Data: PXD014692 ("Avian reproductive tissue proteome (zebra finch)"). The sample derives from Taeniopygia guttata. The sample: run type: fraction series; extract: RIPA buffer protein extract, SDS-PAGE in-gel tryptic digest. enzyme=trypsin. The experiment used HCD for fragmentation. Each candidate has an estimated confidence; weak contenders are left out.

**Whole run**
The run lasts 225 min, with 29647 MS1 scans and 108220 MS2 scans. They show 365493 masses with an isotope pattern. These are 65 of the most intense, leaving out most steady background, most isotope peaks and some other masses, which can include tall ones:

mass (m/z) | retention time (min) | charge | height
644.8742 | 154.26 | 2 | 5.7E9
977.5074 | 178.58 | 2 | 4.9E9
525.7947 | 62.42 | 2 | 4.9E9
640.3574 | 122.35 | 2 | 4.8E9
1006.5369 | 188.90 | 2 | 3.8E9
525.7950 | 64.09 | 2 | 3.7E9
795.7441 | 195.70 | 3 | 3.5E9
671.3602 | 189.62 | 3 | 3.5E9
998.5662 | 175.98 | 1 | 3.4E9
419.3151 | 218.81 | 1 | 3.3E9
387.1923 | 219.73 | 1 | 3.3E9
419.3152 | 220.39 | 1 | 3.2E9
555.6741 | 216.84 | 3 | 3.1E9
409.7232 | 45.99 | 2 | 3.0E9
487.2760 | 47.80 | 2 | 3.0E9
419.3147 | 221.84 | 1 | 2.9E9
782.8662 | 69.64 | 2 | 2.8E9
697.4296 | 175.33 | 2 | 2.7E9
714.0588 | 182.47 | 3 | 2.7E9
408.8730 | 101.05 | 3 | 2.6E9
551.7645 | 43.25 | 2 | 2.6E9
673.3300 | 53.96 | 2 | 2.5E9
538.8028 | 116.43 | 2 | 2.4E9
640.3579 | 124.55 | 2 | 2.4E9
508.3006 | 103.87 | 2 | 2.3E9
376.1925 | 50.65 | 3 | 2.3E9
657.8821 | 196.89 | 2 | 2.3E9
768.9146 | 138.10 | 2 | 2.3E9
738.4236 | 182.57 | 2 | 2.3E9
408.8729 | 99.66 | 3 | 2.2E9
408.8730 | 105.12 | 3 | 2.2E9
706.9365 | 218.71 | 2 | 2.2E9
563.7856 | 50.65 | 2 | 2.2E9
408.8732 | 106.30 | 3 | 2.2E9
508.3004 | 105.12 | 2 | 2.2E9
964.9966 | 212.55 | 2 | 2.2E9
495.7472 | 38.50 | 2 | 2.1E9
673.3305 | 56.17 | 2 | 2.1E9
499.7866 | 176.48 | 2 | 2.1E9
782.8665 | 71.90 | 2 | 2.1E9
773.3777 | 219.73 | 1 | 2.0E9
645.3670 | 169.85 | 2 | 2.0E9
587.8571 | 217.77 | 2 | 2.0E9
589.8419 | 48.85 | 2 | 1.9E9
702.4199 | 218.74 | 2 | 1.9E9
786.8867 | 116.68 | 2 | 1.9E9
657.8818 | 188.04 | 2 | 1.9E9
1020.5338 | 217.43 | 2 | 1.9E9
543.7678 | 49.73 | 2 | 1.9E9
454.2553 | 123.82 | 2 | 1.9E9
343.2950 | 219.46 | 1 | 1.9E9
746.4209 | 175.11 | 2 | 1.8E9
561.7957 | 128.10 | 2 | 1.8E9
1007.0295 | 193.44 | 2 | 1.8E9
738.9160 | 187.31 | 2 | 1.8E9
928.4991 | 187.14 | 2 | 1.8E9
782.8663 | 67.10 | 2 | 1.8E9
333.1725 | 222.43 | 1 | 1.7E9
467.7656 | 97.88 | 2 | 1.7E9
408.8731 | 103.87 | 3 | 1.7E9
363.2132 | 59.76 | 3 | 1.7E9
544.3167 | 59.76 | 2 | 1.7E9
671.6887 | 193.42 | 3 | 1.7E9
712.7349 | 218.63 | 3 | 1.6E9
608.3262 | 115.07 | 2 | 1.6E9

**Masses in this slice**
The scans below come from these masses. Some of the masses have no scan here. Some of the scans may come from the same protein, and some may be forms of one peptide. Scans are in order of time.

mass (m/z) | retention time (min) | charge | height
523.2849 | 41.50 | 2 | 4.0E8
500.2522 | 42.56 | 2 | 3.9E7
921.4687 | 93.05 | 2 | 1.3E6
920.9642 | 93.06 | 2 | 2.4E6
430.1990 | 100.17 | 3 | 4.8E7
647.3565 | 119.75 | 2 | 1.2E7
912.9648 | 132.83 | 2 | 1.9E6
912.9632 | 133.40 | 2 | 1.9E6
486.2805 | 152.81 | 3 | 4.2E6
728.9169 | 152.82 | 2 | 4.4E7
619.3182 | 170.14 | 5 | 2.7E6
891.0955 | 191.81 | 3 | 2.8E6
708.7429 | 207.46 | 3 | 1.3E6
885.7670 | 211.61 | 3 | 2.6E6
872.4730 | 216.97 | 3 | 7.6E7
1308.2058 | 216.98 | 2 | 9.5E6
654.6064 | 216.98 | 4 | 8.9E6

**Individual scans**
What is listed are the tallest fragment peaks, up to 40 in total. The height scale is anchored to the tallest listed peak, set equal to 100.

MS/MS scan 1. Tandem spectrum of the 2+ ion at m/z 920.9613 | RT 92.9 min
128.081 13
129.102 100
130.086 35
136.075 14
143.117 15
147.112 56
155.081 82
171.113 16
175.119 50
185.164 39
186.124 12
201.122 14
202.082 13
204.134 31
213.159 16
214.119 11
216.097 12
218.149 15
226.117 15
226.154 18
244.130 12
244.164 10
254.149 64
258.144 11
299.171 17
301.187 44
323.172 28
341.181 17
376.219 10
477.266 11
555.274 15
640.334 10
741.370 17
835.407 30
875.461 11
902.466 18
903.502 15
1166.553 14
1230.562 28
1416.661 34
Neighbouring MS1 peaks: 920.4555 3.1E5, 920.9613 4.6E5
Annotated peaks:
m/z 129.102: y1-H2O
m/z 130.086: y1-NH3
m/z 136.075: imm Y
m/z 143.117: a2
m/z 147.112: y1
m/z 171.113: b2
m/z 201.122: y2-NH3
m/z 218.149: y2
m/z 226.117: internal GVS-H2O
m/z 244.130: internal GVS
m/z 254.149: internal VPG
m/z 341.181: internal PGVS
m/z 376.219: y4
m/z 477.266: y5
m/z 555.274: internal PGVSVD
m/z 640.334: y6
m/z 741.370: y7
m/z 835.407: y16^2
m/z 1230.562: y11
m/z 1416.661: y13
Peptide: AVPGVSVDM[+15.9949]NITYTSAAK with an M+1 precursor
Certainty: near certain, 99%
Source protein: Acyl-coenzyme A thioesterase 13 (ACOT13, A0A674HCG6)

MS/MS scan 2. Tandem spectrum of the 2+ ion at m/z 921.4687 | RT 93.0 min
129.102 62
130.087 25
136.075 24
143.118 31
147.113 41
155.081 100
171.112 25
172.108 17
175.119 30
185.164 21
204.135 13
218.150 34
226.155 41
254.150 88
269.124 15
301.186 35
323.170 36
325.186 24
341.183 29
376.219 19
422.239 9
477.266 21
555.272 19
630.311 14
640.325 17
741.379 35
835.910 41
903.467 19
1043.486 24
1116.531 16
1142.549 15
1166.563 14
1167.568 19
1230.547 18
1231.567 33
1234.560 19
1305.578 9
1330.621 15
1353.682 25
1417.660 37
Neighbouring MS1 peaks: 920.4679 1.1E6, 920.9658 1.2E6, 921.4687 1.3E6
Annotated peaks:
m/z 129.102: y1-H2O
m/z 130.087: y1-NH3
m/z 136.075: imm Y
m/z 143.118: a2
m/z 147.113: y1
m/z 171.112: b2
m/z 218.150: y2
m/z 254.150: internal VPG
m/z 325.186: b4
m/z 341.183: internal PGVS
m/z 376.219: y4
m/z 477.266: y5
m/z 640.325: y6
m/z 741.379: y7
m/z 835.910: y16^2
m/z 1116.531: y10
m/z 1231.567: y11
m/z 1330.621: y12
m/z 1417.660: y13
Peptide: AVPGVSVDM[+15.9949]N[+0.9840]ITYTSAAK with an M+1 precursor
Certainty: very likely, 90%
Source protein: Acyl-coenzyme A thioesterase 13 (ACOT13, A0A674HCG6)

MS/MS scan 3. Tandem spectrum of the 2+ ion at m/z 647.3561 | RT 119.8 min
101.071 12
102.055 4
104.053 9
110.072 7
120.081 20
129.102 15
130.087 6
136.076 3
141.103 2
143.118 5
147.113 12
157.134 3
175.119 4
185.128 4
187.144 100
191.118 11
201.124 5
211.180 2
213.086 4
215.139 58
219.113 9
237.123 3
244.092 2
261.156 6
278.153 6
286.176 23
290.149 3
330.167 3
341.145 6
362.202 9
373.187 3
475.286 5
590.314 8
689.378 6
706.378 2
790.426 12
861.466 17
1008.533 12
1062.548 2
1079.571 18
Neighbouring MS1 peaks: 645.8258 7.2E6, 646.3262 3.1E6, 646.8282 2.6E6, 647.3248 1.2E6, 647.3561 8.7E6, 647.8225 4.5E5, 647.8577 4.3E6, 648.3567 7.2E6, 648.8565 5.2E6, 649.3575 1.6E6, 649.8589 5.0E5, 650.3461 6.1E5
Annotated peaks:
m/z 120.081: imm F
m/z 129.102: y1-H2O
m/z 130.087: y1-NH3
m/z 147.113: y1
m/z 157.134: internal LA-CO
m/z 185.128: internal LA
m/z 187.144: a2
m/z 191.118: internal AF-CO
m/z 201.124: internal TV
m/z 215.139: b2
m/z 219.113: internal AF
m/z 261.156: y2
m/z 286.176: b3
m/z 290.149: internal AFA
m/z 330.167: internal DLT
m/z 362.202: y3
m/z 475.286: y4
m/z 590.314: y5
m/z 689.378: y6
m/z 790.426: y7
m/z 861.466: y8
m/z 1008.533: y9
m/z 1062.548: y10-NH3
m/z 1079.571: y10
Peptide: TLAFATVDLTNK
Certainty: near certain, 99%
Source protein: Acyl-coenzyme A thioesterase 13 (ACOT13, A0A674HCG6)

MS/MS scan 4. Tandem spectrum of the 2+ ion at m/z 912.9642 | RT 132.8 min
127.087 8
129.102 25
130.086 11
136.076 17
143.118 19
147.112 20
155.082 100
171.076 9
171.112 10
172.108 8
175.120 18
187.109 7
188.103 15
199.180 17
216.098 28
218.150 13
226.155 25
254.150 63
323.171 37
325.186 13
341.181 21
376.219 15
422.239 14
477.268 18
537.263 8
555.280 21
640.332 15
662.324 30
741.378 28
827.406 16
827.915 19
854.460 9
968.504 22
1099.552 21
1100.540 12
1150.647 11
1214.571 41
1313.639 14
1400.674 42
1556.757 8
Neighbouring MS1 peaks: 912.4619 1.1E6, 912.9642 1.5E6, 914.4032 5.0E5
Annotated peaks:
m/z 127.087: internal PG-CO
m/z 129.102: y1-H2O
m/z 130.086: y1-NH3
m/z 136.076: imm Y
m/z 143.118: a2
m/z 147.112: y1
m/z 155.082: internal PG
m/z 171.112: b2
m/z 187.109: internal VS
m/z 218.150: y2
m/z 254.150: internal VPG
m/z 325.186: b4
m/z 341.181: internal PGVS
m/z 376.219: y4
m/z 477.268: y5
m/z 555.280: internal PGVSVD
m/z 640.332: y6
m/z 741.378: y7
m/z 827.406: y16^2
m/z 827.915: y16^2+i
m/z 854.460: y8
m/z 968.504: y9
m/z 1099.552: y10
m/z 1214.571: y11
m/z 1313.639: y12
m/z 1400.674: y13
m/z 1556.757: y15
Peptide: AVPGVSVDMNITYTSAAK with an M+1 precursor
Certainty: near certain, 99%
Source protein: Acyl-coenzyme A thioesterase 13 (ACOT13, A0A674HCG6)

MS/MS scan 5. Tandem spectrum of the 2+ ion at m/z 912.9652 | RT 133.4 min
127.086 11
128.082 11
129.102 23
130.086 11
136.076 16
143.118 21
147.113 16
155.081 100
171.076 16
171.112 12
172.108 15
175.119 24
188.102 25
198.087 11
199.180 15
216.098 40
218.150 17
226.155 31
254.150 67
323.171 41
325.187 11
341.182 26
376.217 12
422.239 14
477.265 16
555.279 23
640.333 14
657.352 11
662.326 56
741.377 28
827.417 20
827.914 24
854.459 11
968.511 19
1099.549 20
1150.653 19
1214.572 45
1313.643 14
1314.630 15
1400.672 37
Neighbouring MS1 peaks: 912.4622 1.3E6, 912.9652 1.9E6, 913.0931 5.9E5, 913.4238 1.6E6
Annotated peaks:
m/z 129.102: y1-H2O
m/z 130.086: y1-NH3
m/z 136.076: imm Y
m/z 143.118: a2
m/z 147.113: y1
m/z 171.112: b2
m/z 218.150: y2
m/z 254.150: internal VPG
m/z 325.187: b4
m/z 341.182: internal PGVS
m/z 376.217: y4
m/z 477.265: y5
m/z 555.279: internal PGVSVD
m/z 640.333: y6
m/z 741.377: y7
m/z 827.417: y16^2
m/z 827.914: y16^2+i
m/z 854.459: y8
m/z 968.511: y9
m/z 1099.549: y10
m/z 1214.572: y11
m/z 1313.643: y12
m/z 1400.672: y13
Peptide: AVPGVSVDMNITYTSAAK with an M+1 precursor
Certainty: near certain, 99%
Source protein: Acyl-coenzyme A thioesterase 13 (ACOT13, A0A674HCG6)

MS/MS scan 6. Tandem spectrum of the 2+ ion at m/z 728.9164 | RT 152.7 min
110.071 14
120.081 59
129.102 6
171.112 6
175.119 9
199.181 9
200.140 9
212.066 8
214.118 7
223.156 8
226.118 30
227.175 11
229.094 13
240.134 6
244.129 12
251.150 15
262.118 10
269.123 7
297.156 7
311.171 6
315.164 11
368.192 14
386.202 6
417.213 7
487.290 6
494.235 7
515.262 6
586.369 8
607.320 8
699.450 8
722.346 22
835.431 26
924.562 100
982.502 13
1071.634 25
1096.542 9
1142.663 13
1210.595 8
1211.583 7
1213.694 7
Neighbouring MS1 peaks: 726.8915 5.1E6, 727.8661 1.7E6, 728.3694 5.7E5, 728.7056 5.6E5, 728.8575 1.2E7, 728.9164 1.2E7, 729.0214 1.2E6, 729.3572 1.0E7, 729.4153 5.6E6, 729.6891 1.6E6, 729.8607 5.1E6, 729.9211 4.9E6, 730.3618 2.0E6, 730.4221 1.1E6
Annotated peaks:
m/z 120.081: imm F
m/z 171.112: internal VA
m/z 175.119: y1
m/z 226.118: b3-H2O
m/z 244.129: b3
m/z 297.156: b4-H2O
m/z 315.164: b4
m/z 368.192: b5-H2O
m/z 386.202: b5
m/z 487.290: y5
m/z 515.262: b6-H2O
m/z 586.369: y6
m/z 699.450: y7
m/z 924.562: y9
m/z 1071.634: y10
m/z 1142.663: y11
m/z 1213.694: y12
Peptide: GSVAAFPQIVAVAAR
Certainty: near certain, 99%
Source protein: Isochorismatase domain containing 2 (ISOC2, A0A674GHN2)

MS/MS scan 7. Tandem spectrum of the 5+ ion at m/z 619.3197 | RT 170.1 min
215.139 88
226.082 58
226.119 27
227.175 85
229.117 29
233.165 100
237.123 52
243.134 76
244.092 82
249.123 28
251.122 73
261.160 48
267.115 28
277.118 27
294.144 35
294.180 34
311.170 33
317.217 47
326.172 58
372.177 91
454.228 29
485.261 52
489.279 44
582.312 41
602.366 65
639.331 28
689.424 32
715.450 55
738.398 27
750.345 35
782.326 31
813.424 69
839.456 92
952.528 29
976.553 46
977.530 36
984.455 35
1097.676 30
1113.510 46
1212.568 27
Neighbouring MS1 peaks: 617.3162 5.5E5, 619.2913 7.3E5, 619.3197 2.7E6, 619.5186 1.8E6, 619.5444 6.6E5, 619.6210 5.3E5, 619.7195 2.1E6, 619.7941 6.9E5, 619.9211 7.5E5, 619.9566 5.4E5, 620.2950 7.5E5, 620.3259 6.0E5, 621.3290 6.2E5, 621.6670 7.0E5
Annotated peaks:
m/z 215.139: a2
m/z 243.134: b2
m/z 326.172: internal PLD
m/z 372.177: b3
m/z 454.228: internal PLDQ
m/z 485.261: b4
m/z 582.312: b5
m/z 639.331: y5
m/z 738.398: y6
m/z 839.456: y7
m/z 952.528: y8
Peptide: IEEIPLDQVDIDKENEM[+15.9949]LITVAHFHK
Certainty: very likely, 90%
Source protein: Ubiquitin carboxyl-terminal hydrolase 7 (USP7, A0A674H3R7)

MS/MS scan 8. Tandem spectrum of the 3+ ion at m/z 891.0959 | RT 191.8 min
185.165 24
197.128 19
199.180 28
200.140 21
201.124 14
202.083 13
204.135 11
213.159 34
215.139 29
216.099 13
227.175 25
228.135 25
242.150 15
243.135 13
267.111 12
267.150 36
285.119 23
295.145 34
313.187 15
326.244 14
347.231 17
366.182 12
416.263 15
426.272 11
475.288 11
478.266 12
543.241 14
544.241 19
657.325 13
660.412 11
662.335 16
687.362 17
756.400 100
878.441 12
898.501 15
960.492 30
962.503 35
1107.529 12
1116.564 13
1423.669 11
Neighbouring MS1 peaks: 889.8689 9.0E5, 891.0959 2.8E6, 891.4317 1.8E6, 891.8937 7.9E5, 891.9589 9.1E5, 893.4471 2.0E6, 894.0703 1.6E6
Annotated peaks:
m/z 202.083: b2
m/z 285.119: b3-H2O
m/z 416.263: y3
m/z 756.400: y6
m/z 960.492: y8
m/z 1107.529: y9
m/z 1423.669: y12
Peptide: NSTLTEFVQN[+0.9840]LSQTM[+15.9949]GFPQDQIR
Certainty: toss-up, 40%
Lower-ranked matches: NSTLTEFVQNLSQTM[+15.9949]GFPQDQIR with an M+1 precursor (long shot, 35%); NSTLTEFVQ[+0.9840]NLSQTM[+15.9949]GFPQDQIR (long shot, 15%)
Source protein: Ubiquitin carboxyl-terminal hydrolase 7 (USP7, A0A674H3R7)

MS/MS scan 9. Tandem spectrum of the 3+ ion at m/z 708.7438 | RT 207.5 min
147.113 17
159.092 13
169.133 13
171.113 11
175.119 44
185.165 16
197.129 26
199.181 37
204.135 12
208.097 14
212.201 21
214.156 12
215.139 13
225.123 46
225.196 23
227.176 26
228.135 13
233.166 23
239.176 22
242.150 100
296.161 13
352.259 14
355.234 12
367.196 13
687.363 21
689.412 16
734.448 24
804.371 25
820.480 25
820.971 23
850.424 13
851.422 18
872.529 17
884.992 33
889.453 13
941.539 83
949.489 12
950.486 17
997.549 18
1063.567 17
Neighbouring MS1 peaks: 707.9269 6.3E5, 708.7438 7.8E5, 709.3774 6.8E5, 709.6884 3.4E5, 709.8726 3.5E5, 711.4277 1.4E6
Annotated peaks:
m/z 175.119: y1
m/z 199.181: internal LI-CO
m/z 214.156: a2
m/z 225.123: b2-NH3
m/z 227.176: internal LI
m/z 242.150: b2
m/z 355.234: b3
m/z 734.448: y12^2
m/z 820.480: y14^2
m/z 884.992: y15^2
m/z 941.539: y16^2
Peptide: LQLEGDIEALREELILLR with an M+1 precursor
Certainty: very likely, 90%
Source protein: Keratin 18 (KRT18, A0A674HCD6) (or a close relative)

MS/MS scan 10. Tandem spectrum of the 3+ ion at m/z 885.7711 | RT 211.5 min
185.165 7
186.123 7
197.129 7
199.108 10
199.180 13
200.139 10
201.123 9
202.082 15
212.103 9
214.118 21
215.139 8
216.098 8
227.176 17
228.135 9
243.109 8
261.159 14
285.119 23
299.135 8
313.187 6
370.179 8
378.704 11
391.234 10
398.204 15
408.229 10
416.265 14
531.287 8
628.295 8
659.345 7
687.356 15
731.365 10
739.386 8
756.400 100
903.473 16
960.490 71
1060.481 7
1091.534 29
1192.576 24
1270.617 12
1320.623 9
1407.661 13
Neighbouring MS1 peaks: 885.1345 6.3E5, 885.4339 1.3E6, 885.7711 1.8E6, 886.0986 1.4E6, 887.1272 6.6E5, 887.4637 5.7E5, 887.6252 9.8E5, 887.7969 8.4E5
Annotated peaks:
m/z 197.129: internal TL-H2O
m/z 200.139: internal VQ-CO
m/z 201.123: internal LS
m/z 202.082: b2
m/z 215.139: internal TL
m/z 216.098: internal SQ
m/z 228.135: internal VQ
m/z 243.109: internal QN
m/z 285.119: b3-H2O
m/z 378.704: y6^2
m/z 398.204: b4-H2O
m/z 416.265: y3
m/z 531.287: y4
m/z 628.295: b6-H2O
m/z 659.345: y5
m/z 756.400: y6
m/z 903.473: y7
m/z 960.490: y8
m/z 1091.534: y9
m/z 1192.576: y10
m/z 1270.617: y22^2
m/z 1320.623: y11
m/z 1407.661: y12
Peptide: NSTLTEFVQNLSQTMGFPQDQIR with an M+1 precursor
Certainty: very likely, 95%
Source protein: Ubiquitin carboxyl-terminal hydrolase 7 (USP7, A0A674H3R7)

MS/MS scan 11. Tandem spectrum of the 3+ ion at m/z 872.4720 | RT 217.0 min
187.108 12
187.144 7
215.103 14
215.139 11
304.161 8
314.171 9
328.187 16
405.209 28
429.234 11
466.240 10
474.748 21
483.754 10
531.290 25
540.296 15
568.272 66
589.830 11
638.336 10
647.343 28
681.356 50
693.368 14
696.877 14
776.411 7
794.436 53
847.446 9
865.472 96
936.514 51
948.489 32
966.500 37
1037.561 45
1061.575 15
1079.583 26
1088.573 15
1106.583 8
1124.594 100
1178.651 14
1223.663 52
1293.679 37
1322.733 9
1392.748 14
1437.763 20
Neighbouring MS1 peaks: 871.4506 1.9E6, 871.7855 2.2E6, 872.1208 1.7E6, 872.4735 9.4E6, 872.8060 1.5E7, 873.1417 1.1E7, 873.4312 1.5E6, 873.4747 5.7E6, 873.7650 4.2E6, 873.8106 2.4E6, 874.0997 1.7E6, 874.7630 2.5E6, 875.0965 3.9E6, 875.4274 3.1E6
Annotated peaks:
m/z 187.108: internal VS
m/z 187.144: internal TL-CO
m/z 215.103: internal VD
m/z 215.139: internal TL
m/z 304.161: y2
m/z 314.171: internal VDV
m/z 328.187: internal LVD
m/z 405.209: y3
m/z 429.234: internal TLVD
m/z 466.240: b5
m/z 474.748: b11-H2O^2
m/z 483.754: b11^2
m/z 531.290: b12-H2O^2
m/z 540.296: b12^2
m/z 568.272: y4
m/z 589.830: b13^2
m/z 638.336: b14-H2O^2
m/z 647.343: b14^2
m/z 681.356: y5
m/z 693.368: b8
m/z 696.877: b15^2
m/z 776.411: b9-H2O
m/z 794.436: y6
m/z 847.446: b10-H2O
m/z 865.472: y7
m/z 936.514: y8
m/z 948.489: b11-H2O
m/z 966.500: b11
m/z 1037.561: y9
m/z 1061.575: b12-H2O
m/z 1079.583: b12
m/z 1106.583: y10-H2O
m/z 1124.594: y10
m/z 1178.651: b13
m/z 1223.663: y11
m/z 1293.679: b14
m/z 1322.733: y12
m/z 1392.748: b15
m/z 1437.763: y13
Peptide: GGTLHGGLTATLVDVVSTAALLYTER
Certainty: near certain, 99%
Source protein: Acyl-coenzyme A thioesterase 13 (ACOT13, A0A674HCG6)

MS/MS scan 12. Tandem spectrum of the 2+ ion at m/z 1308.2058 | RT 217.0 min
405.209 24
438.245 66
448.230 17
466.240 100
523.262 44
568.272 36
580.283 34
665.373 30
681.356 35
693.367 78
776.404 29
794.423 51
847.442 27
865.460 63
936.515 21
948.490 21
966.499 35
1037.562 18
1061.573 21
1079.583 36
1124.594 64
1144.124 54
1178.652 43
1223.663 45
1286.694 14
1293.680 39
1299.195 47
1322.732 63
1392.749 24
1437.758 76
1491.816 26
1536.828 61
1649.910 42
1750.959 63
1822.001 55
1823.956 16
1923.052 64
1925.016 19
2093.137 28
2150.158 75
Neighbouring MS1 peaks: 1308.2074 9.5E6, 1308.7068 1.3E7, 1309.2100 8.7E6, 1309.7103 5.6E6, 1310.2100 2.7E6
The same neutral mass as scan 11, in a different charge state and at about the same time. The peaks in common include scan 11's y4, y5, y8, y9, y10, y11, y12 and y13.
Annotated peaks:
m/z 405.209: y3
m/z 438.245: a5
m/z 448.230: b5-H2O
m/z 466.240: b5
m/z 523.262: b6
m/z 568.272: y4
m/z 580.283: b7
m/z 665.373: a8
m/z 681.356: y5
m/z 693.367: b8
m/z 776.404: b9-H2O
m/z 794.423: b9
m/z 847.442: b10-H2O
m/z 865.460: b10
m/z 936.515: y8
m/z 948.490: b11-H2O
m/z 966.499: b11
m/z 1037.562: y9
m/z 1061.573: b12-H2O
m/z 1079.583: b12
m/z 1124.594: y10
m/z 1144.124: y22^2
m/z 1178.652: b13
m/z 1223.663: y11
m/z 1293.680: b14
m/z 1299.195: precursor-H2O^2
m/z 1322.732: y12
m/z 1392.749: b15
m/z 1437.758: y13
m/z 1491.816: b16
m/z 1536.828: y14
m/z 1649.910: y15
m/z 1923.052: y18
m/z 2093.137: y20
m/z 2150.158: y21
Peptide: GGTLHGGLTATLVDVVSTAALLYTER
Certainty: near certain, 99%
Source protein: Acyl-coenzyme A thioesterase 13 (ACOT13, A0A674HCG6)

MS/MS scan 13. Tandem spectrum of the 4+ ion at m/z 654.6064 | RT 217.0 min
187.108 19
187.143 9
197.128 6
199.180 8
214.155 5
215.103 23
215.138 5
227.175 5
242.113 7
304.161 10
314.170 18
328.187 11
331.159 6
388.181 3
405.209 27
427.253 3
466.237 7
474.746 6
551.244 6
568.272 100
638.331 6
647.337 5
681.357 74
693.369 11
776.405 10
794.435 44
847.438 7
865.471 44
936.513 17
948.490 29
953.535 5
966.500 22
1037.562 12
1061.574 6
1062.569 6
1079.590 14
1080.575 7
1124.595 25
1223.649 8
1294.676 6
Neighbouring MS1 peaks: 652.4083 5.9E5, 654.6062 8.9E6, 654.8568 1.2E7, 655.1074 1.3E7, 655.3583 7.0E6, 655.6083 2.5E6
The same neutral mass as scan 12, at another charge and at about the same time. Recurring here: that scan's b11, b12, y3, y4, y5, y8, y9 and y10.
Annotated peaks:
m/z 187.108: internal VS
m/z 187.143: internal TL-CO
m/z 197.128: internal TL-H2O
m/z 199.180: internal LL-CO
m/z 215.103: internal VD
m/z 215.138: internal TL
m/z 227.175: internal LL
m/z 304.161: y2
m/z 314.170: internal VDV
m/z 328.187: internal LVD
m/z 331.159: internal STAA
m/z 388.181: y3-NH3
m/z 405.209: y3
m/z 427.253: internal LVDV
m/z 466.237: b5
m/z 474.746: b11-H2O^2
m/z 551.244: y4-NH3
m/z 568.272: y4
m/z 638.331: b14-H2O^2
m/z 647.337: b14^2
m/z 681.357: y5
m/z 693.369: b8
m/z 776.405: b9-H2O
m/z 794.435: y6
m/z 847.438: b10-H2O
m/z 865.471: y7
m/z 936.513: y8
m/z 948.490: b11-H2O
m/z 966.500: b11
m/z 1037.562: y9
m/z 1061.574: b12-H2O
m/z 1062.569: b12-H2O+i
m/z 1079.590: b12
m/z 1124.595: y10
Peptide: GGTLHGGLTATLVDVVSTAALLYTER
Certainty: near certain, 99%
Source protein: Acyl-coenzyme A thioesterase 13 (ACOT13, A0A674HCG6)

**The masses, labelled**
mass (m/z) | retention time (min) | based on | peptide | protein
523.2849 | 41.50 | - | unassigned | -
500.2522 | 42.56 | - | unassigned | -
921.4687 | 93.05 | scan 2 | AVPGVSVDM[+15.9949]N[+0.9840]ITYTSAAK with an M+1 precursor | ACOT13
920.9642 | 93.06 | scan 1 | AVPGVSVDM[+15.9949]NITYTSAAK with an M+1 precursor | ACOT13
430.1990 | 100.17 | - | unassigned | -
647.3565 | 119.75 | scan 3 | TLAFATVDLTNK | ACOT13
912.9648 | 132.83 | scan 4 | AVPGVSVDMNITYTSAAK with an M+1 precursor | ACOT13
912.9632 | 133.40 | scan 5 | AVPGVSVDMNITYTSAAK with an M+1 precursor | ACOT13
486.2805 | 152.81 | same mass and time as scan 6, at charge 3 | GSVAAFPQIVAVAAR | ISOC2
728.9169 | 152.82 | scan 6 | GSVAAFPQIVAVAAR | ISOC2
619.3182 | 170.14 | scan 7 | IEEIPLDQVDIDKENEM[+15.9949]LITVAHFHK | USP7
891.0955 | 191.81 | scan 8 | NSTLTEFVQN[+0.9840]LSQTM[+15.9949]GFPQDQIR (uncertain) | USP7
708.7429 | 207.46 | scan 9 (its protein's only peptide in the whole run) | LQLEGDIEALREELILLR with an M+1 precursor | KRT18 (or a close relative) (rests on one peptide)
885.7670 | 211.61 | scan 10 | NSTLTEFVQNLSQTMGFPQDQIR with an M+1 precursor | USP7
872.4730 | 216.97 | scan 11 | GGTLHGGLTATLVDVVSTAALLYTER | ACOT13
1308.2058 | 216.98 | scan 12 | GGTLHGGLTATLVDVVSTAALLYTER | ACOT13
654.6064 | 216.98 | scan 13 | GGTLHGGLTATLVDVVSTAALLYTER | ACOT13

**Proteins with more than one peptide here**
- Scans 1, 2, 3, 4, 5, 11, 12 and 13: 3 peptides of Acyl-coenzyme A thioesterase 13 (ACOT13, A0A674HCG6). These scans cover residues 299-342 and 359-370 of its 387 residues.
- Scans 7, 8 and 10: 2 peptides of Ubiquitin carboxyl-terminal hydrolase 7 (USP7, A0A674H3R7). These scans cover residues 611-633 and 984-1009 of its 1092 residues.